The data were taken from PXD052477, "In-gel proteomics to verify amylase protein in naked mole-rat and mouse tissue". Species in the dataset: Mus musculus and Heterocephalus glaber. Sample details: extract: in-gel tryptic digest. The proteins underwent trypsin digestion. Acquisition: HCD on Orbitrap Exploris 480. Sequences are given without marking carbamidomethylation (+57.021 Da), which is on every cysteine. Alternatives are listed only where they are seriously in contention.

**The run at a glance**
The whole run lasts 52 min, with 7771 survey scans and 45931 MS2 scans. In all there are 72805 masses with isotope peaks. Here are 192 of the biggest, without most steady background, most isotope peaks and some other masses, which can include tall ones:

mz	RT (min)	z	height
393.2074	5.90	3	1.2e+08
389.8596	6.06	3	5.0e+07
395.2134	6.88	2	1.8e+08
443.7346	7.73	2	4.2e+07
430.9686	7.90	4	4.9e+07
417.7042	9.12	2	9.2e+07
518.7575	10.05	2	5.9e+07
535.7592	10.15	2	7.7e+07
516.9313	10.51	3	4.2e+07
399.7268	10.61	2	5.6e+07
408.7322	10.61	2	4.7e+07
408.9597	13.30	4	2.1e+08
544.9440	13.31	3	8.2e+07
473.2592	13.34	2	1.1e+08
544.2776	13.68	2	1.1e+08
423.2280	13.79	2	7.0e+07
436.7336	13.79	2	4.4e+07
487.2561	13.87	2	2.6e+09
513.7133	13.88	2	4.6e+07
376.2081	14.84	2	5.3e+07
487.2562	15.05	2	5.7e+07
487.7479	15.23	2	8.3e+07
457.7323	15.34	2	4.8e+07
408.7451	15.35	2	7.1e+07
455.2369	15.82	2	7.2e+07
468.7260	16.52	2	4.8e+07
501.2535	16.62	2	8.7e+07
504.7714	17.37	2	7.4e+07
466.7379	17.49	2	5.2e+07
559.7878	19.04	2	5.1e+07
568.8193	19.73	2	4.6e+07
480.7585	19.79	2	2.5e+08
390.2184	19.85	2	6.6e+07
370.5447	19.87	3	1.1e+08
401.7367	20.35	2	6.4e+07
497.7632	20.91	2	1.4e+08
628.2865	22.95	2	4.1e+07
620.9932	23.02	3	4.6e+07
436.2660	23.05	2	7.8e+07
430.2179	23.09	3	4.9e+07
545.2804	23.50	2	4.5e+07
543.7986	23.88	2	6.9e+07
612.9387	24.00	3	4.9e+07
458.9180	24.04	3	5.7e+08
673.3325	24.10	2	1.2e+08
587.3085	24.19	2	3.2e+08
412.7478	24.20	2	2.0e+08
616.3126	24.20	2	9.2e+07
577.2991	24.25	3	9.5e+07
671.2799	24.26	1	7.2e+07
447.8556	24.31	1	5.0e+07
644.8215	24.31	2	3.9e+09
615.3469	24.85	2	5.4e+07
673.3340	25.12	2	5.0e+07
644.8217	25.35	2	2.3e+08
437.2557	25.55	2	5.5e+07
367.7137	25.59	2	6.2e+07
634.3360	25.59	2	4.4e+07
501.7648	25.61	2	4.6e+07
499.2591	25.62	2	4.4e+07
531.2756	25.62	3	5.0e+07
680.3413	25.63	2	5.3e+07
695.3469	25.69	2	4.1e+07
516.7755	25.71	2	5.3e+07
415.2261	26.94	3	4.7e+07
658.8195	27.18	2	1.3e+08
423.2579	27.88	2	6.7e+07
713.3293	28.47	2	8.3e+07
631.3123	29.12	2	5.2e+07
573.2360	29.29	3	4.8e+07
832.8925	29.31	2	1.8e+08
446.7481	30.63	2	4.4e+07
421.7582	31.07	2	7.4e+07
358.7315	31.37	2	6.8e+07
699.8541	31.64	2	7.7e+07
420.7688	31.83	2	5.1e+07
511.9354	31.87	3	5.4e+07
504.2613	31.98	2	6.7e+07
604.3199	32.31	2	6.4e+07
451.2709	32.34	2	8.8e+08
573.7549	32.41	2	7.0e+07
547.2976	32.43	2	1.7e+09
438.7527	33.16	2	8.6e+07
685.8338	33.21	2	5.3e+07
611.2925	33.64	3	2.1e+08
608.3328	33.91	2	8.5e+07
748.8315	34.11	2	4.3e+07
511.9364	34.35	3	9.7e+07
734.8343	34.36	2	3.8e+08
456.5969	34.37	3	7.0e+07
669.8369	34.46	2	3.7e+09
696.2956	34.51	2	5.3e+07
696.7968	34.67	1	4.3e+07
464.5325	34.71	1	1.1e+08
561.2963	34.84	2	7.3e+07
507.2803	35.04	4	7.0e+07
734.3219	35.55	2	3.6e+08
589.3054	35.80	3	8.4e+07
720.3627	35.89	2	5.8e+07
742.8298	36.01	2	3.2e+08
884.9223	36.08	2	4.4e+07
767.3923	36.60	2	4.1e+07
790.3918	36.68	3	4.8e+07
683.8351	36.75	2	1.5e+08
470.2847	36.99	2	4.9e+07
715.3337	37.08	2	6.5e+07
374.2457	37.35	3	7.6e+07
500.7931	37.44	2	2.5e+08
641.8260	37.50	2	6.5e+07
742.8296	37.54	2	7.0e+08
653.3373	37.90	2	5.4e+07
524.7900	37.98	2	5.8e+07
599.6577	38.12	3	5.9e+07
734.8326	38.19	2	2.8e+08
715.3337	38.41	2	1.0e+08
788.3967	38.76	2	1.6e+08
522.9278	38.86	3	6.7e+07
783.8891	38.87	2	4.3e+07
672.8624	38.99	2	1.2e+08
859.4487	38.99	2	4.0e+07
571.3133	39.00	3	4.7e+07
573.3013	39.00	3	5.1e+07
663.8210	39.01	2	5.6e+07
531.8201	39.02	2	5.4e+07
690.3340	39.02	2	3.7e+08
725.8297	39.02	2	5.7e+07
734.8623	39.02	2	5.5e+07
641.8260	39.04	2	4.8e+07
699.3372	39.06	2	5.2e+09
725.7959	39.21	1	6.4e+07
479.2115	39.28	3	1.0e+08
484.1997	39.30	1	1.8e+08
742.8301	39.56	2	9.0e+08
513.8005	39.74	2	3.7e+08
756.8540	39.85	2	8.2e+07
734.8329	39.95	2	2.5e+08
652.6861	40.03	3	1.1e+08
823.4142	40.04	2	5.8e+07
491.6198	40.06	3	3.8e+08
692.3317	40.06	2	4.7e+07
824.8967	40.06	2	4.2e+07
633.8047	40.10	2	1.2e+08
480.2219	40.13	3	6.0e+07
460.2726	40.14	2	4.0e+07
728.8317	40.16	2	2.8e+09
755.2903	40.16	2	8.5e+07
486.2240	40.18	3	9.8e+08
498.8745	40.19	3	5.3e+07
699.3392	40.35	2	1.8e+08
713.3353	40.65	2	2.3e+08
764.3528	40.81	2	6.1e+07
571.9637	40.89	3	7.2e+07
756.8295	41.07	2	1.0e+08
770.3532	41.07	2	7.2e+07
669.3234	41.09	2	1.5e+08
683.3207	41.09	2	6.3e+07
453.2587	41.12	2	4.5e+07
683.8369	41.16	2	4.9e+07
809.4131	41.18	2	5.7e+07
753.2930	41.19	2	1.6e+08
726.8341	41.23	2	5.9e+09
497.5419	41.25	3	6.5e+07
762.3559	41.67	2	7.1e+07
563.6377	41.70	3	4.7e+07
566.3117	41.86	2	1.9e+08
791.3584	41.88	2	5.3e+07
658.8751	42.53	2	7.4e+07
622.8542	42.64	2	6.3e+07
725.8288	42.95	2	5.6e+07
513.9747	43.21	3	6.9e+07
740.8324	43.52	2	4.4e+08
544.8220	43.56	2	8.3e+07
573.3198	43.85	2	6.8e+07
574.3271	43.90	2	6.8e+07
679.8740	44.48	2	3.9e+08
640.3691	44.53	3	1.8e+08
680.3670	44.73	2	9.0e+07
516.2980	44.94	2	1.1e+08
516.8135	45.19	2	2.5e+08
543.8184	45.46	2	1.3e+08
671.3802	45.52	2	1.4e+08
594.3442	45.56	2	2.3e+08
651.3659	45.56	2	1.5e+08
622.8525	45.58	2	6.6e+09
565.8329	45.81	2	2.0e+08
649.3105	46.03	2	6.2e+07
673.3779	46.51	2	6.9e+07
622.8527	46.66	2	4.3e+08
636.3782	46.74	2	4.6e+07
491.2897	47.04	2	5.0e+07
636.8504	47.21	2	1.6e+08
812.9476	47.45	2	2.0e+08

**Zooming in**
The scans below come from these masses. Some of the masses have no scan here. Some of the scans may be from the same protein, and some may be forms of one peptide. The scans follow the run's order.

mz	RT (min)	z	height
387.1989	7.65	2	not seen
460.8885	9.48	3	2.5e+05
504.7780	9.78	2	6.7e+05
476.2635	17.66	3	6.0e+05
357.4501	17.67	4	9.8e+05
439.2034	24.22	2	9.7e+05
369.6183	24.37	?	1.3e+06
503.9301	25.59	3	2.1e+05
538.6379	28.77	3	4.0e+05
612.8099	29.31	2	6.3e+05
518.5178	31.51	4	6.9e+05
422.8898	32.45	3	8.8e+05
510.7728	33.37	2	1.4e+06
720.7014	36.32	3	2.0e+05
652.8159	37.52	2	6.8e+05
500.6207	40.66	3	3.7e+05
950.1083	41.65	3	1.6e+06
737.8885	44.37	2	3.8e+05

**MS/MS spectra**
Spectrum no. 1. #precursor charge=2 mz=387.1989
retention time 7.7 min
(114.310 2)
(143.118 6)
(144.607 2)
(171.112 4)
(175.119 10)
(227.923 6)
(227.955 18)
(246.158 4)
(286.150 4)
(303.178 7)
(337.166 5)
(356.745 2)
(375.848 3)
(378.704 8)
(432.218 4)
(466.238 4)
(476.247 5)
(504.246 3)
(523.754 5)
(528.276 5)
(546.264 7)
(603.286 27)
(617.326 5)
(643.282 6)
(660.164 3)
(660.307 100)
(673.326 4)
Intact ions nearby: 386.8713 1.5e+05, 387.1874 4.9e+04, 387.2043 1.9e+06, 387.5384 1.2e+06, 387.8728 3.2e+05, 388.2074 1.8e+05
Rank 1: LGGDQGAR
Posterior probability: 99%
Source protein: Uncharacterized protein C4orf50 homolog (CUNH4orf50, A0AAX6T244, Heterocephalus glaber)
Ion assignments: 175.119 [y1]; 246.158 [y2]; 303.178 [y3]; 546.264 [y5]; 603.286 [y6]; 660.307 [y7]; 171.112 [b2]; 286.150 [y3-NH3]; 643.282 [y7-NH3]; 143.118 [a2]

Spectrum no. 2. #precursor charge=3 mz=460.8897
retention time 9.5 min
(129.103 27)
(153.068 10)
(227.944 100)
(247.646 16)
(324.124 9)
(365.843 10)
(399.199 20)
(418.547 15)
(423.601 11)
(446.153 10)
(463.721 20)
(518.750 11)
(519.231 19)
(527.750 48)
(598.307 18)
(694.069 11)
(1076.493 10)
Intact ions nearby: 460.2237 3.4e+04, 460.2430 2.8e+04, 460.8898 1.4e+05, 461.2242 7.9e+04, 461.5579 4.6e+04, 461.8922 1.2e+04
Rank 1: none found

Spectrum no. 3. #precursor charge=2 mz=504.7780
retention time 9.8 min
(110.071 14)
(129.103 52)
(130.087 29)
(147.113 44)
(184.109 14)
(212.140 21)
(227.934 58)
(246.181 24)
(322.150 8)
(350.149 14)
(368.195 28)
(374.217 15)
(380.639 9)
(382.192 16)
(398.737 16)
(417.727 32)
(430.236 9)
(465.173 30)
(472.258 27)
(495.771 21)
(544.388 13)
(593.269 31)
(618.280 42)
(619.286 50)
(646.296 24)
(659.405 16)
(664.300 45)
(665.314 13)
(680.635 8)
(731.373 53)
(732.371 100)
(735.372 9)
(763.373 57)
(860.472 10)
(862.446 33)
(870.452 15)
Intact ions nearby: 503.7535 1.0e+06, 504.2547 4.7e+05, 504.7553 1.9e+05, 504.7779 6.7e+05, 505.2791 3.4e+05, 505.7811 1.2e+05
Rank 1: [-17.0265]-QTHDKAVVK
Posterior probability: 99%
Source protein: hexokinase (GW7_10633, G5B184, Heterocephalus glaber)
Ion assignments: 147.113 [y1]; 246.181 [y2]; 544.388 [y5]; 659.405 [y6]; 398.737 [y7^2]; 350.149 [b3]; 465.173 [b4]; 593.269 [b5]; 664.300 [b6]; 763.373 [b7]; 382.192 [b7^2]; 862.446 [b8]; 129.103 [y1-H2O]; 130.087 [y1-NH3]; 646.296 [b6-H2O]; 322.150 [a3]; 495.771 [p-H2O^2]; 110.071 [imm(H)]

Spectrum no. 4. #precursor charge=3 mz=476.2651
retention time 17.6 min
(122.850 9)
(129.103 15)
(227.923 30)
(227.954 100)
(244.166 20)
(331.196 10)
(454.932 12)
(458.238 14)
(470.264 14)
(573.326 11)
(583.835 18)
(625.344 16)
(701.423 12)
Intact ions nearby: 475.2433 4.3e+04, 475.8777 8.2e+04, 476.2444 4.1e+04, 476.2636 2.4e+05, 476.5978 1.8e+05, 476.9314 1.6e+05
Rank 1: IM[+15.9949]HQTVKELSPK
Posterior probability: 90%
Source protein: hexokinase (GW7_10633, G5B184, Heterocephalus glaber)
Ion assignments: 244.166 [y2]; 331.196 [y3]; 573.326 [y5]; 701.423 [y6]; 583.835 [y10^2]; 129.103 [y1-H2O]; 454.932 [p-CH4SO^3]; 470.264 [p-H2O^3]

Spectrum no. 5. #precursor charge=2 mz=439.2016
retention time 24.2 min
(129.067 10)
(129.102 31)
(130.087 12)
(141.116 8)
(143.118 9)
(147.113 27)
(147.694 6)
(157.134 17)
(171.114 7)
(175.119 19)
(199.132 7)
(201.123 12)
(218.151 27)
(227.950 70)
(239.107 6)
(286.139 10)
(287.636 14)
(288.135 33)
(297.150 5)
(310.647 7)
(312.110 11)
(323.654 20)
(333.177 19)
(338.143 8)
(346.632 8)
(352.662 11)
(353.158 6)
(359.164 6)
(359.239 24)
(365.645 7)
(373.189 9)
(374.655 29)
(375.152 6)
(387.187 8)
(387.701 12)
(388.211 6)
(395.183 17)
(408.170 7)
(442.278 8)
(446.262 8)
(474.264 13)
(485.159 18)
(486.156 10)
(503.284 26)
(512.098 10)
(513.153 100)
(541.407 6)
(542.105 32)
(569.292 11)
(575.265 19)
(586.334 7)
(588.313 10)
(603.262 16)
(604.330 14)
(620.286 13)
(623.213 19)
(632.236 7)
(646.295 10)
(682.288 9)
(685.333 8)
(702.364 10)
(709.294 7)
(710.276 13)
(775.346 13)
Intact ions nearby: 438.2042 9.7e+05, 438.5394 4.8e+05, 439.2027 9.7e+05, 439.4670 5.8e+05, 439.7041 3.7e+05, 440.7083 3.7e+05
Rank 1: unidentified

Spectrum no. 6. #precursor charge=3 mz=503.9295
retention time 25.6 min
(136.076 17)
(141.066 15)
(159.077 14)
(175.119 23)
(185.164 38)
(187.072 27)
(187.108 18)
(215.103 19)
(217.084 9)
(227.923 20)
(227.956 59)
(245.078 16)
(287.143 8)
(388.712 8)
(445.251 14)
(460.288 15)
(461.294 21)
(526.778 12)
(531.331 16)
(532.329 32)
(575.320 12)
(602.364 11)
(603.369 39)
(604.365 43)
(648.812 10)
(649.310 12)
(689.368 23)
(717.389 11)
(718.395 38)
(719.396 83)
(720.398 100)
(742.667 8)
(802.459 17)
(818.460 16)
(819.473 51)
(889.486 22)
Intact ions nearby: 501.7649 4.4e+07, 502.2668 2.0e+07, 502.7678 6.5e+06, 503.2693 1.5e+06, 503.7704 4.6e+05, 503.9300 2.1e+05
Rank 1: LVDEYSLNSGKQR selected as M+1
Posterior probability: 99%
Source protein: hexokinase (GW7_10633, G5B184, Heterocephalus glaber)
Ion assignments: 175.119 [y1]; 689.368 [y6]; 802.459 [y7]; 889.486 [y8]; 445.251 [y8^2]; 526.778 [y9^2]; 648.812 [y11^2]; 185.164 [a2]; 136.076 [imm(Y)]; 649.310 [y11^2 isotope]

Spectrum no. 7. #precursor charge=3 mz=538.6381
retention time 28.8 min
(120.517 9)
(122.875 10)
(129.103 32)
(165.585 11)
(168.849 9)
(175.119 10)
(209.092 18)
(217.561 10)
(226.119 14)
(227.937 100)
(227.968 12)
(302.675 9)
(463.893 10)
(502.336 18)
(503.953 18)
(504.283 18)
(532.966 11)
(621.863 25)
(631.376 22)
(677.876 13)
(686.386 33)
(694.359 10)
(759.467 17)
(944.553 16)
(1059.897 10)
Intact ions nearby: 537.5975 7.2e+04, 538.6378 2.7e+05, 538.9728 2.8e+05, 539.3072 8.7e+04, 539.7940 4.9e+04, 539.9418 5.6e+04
Rank 1: NKEGLQNAKEILTR
Posterior probability: 99%
Source protein: hexokinase (GW7_10633, G5B184, Heterocephalus glaber)
Ion assignments: 175.119 [y1]; 502.336 [y4]; 631.376 [y5]; 759.467 [y6]; 944.553 [y8]; 621.863 [y11^2]; 686.386 [y12^2]; 677.876 [y12-NH3^2]; 226.119 [b2-NH3]; 532.966 [p-NH3^3]

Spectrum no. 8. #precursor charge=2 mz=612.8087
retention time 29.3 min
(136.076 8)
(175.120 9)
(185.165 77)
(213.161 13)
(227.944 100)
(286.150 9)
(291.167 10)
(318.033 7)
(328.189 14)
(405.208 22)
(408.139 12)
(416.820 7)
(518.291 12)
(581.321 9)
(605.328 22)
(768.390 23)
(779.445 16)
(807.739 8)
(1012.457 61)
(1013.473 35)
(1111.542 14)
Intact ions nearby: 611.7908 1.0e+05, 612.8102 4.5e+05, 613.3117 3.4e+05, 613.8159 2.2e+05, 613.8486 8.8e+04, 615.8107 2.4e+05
Rank 1: LVDEYSLNSGK
Posterior probability: 99%
Source protein: hexokinase (GW7_10633, G5B184, Heterocephalus glaber)
Ion assignments: 291.167 [y3]; 405.208 [y4]; 518.291 [y5]; 605.328 [y6]; 768.390 [y7]; 1012.457 [y9]; 1111.542 [y10]; 213.161 [b2]; 328.189 [b3]; 185.165 [a2]; 408.139 [int. DEY]; 136.076 [imm(Y)]

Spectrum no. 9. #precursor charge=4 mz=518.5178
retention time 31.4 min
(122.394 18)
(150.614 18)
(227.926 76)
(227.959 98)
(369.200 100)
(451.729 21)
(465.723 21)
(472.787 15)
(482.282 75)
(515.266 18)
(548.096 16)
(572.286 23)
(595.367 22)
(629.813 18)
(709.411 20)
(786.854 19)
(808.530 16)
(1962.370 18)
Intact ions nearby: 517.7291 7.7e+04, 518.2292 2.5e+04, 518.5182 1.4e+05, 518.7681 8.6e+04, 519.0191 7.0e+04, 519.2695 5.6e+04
Rank 1: SLFADGGLESQGLSNLLGHR
Posterior probability: 60%
Source protein: Guanine nucleotide exchange factor subunit RIC1 (RIC1, A0A0P6J5J0, Heterocephalus glaber), if the peptide is right
Ion assignments: 369.200 [y3]; 482.282 [y4]; 595.367 [y5]; 709.411 [y6]

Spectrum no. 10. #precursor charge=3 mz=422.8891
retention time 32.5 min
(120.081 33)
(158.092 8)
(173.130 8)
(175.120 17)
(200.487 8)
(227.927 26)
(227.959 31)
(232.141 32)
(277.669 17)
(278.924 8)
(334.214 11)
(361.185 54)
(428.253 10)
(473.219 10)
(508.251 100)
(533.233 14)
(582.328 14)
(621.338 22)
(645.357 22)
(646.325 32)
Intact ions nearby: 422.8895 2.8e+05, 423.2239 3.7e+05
Rank 1: M[+15.9949]AKEGLLFEGR
Posterior probability: 99%
Source protein: hexokinase (GW7_10633, G5B184, Heterocephalus glaber)
Ion assignments: 175.120 [y1]; 232.141 [y2]; 361.185 [y3]; 508.251 [y4]; 621.338 [y5]; 646.325 [b6]; 158.092 [y1-NH3]; 582.328 [b6-CH4SO]; 428.253 [int. KEGL]; 120.081 [imm(F)]

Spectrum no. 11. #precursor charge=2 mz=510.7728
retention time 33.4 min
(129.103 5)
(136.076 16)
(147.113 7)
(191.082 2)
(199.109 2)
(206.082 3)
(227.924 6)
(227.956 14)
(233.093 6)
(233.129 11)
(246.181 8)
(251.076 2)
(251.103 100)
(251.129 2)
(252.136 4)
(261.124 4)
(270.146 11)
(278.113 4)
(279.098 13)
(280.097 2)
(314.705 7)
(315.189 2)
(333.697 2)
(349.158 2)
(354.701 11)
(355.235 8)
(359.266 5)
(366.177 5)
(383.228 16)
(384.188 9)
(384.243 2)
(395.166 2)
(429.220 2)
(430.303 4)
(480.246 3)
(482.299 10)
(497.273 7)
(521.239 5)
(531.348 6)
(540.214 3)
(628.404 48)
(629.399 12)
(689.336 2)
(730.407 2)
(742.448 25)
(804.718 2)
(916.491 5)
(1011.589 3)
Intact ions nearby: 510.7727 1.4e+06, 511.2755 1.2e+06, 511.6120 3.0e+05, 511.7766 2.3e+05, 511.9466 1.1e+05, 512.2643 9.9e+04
Rank 1: DYNPTAIVK
Posterior probability: 99%
Source protein: hexokinase (GW7_10633, G5B184, Heterocephalus glaber)
Ion assignments: 147.113 [y1]; 246.181 [y2]; 359.266 [y3]; 430.303 [y4]; 531.348 [y5]; 628.404 [y6]; 314.705 [y6^2]; 742.448 [y7]; 279.098 [b2]; 129.103 [y1-H2O]; 251.103 [a2]; 199.109 [int. PT]; 252.136 [int. PTA-H2O]; 270.146 [int. PTA]; 278.113 [int. YN]; 383.228 [int. PTAI]; 384.188 [int. NPTA]; 482.299 [int. PTAIV]; 136.076 [imm(Y)]

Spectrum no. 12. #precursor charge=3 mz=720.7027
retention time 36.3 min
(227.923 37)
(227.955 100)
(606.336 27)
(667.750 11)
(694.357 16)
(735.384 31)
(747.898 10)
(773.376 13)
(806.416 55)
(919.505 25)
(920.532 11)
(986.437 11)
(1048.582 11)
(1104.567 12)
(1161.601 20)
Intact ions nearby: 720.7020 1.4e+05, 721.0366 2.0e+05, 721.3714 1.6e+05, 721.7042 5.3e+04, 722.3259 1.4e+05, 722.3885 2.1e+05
Rank 1: IQKAQGM[+15.9949]PEGGGALAEGFQVR
Posterior probability: 90%
Source protein: Mitofusin-2 isoform X1 (Mfn2, A0AAX6Q1Z3, Heterocephalus glaber)
Ion assignments: 606.336 [y5]; 735.384 [y6]; 806.416 [y7]; 919.505 [y8]; 1104.567 [y11]; 1161.601 [y12]; 694.357 [y14^2]

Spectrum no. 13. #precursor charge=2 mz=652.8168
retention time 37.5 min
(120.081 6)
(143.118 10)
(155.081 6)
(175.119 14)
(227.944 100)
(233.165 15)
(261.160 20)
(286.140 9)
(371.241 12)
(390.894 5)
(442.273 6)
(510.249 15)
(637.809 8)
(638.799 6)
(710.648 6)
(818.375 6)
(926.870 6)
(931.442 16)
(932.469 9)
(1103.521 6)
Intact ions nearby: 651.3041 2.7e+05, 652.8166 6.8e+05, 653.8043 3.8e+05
Rank 1: unassigned

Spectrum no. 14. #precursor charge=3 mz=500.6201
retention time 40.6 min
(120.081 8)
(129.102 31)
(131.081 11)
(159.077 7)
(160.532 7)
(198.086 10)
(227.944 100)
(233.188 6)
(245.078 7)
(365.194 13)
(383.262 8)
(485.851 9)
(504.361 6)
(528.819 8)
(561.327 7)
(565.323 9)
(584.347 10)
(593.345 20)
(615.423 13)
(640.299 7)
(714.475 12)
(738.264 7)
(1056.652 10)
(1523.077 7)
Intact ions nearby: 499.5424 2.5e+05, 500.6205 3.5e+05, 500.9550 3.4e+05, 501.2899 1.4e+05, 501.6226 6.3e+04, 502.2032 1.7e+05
Rank 1: ASGVEGADVVKLLNK
Posterior probability: 90%
Source protein: hexokinase (GW7_10633, G5B184, Heterocephalus glaber)
Ion assignments: 131.081 [y2^2]; 615.423 [y5]; 714.475 [y6]; 1056.652 [y10]; 528.819 [y10^2]; 593.345 [y11^2]; 159.077 [b2]; 129.102 [y1-H2O]; 584.347 [y11-H2O^2]; 198.086 [b3-H2O]

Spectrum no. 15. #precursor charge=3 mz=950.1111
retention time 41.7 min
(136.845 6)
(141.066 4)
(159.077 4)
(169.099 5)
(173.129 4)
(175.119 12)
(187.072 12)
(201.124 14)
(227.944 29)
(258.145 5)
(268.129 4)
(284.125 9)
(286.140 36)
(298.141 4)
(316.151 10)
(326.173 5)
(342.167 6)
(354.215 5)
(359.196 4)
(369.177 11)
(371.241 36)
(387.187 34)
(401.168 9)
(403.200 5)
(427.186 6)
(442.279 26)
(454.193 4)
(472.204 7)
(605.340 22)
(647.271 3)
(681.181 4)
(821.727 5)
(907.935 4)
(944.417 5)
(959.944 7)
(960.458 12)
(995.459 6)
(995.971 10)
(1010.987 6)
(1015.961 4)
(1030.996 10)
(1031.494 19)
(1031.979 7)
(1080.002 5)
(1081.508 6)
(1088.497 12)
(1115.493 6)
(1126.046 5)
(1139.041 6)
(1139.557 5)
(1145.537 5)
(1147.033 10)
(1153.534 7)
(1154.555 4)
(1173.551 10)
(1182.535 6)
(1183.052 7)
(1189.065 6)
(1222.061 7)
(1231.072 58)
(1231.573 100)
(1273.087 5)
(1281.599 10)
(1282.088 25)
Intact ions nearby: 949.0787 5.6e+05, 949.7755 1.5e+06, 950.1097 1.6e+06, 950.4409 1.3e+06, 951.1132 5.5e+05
Rank 1: no confident match

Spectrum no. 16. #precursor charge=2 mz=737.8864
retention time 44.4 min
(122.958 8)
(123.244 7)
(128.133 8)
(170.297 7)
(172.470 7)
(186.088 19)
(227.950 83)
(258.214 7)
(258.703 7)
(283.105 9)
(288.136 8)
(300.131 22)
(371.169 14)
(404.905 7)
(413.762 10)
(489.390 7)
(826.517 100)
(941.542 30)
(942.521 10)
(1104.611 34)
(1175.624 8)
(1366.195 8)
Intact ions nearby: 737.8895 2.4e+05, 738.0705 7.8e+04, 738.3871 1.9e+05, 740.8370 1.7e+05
Rank 1: ANNAYDPASVLLAR
Posterior probability: 90%
Source protein: Lysosomal Pro-X carboxypeptidase (Prcp, A0AAX6S3C4, Heterocephalus glaber)
Ion assignments: 826.517 [y8]; 413.762 [y8^2]; 941.542 [y9]; 1104.611 [y10]; 186.088 [b2]; 300.131 [b3]; 371.169 [b4]; 283.105 [b3-NH3]

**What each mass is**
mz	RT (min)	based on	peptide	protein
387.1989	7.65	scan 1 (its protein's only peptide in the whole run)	LGGDQGAR	CUNH4orf50 (rests on one peptide)
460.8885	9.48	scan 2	unlabelled	-
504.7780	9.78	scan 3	[-17.0265]-QTHDKAVVK	hexokinase (G5B184)
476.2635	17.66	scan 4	IM[+15.9949]HQTVKELSPK	hexokinase (G5B184)
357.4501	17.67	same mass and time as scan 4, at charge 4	IM[+15.9949]HQTVKELSPK	hexokinase (G5B184)
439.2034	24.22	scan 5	unlabelled	-
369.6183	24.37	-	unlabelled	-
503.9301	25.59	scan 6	LVDEYSLNSGKQR selected as M+1	hexokinase (G5B184)
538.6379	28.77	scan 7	NKEGLQNAKEILTR	hexokinase (G5B184)
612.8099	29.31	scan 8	LVDEYSLNSGK	hexokinase (G5B184)
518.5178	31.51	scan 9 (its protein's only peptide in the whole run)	SLFADGGLESQGLSNLLGHR (uncertain)	RIC1, if the peptide is right (rests on one peptide)
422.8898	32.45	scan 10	M[+15.9949]AKEGLLFEGR	hexokinase (G5B184)
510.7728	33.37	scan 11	DYNPTAIVK	hexokinase (G5B184)
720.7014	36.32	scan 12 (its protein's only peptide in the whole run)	IQKAQGM[+15.9949]PEGGGALAEGFQVR	Mfn2 (rests on one peptide)
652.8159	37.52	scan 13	unlabelled	-
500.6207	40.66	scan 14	ASGVEGADVVKLLNK	hexokinase (G5B184)
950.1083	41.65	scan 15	unlabelled	-
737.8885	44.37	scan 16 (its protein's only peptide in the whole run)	ANNAYDPASVLLAR	Prcp (rests on one peptide)

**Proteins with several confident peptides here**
- Scans 3, 4, 6, 7, 8, 10, 11 and 14: 8 peptides of hexokinase (GW7_10633, G5B184, Heterocephalus glaber). These scans cover residues 191-199, 314-328, 450-460, 482-495, 639-647, 865-877 and 1011-1022 of its 1054 residues.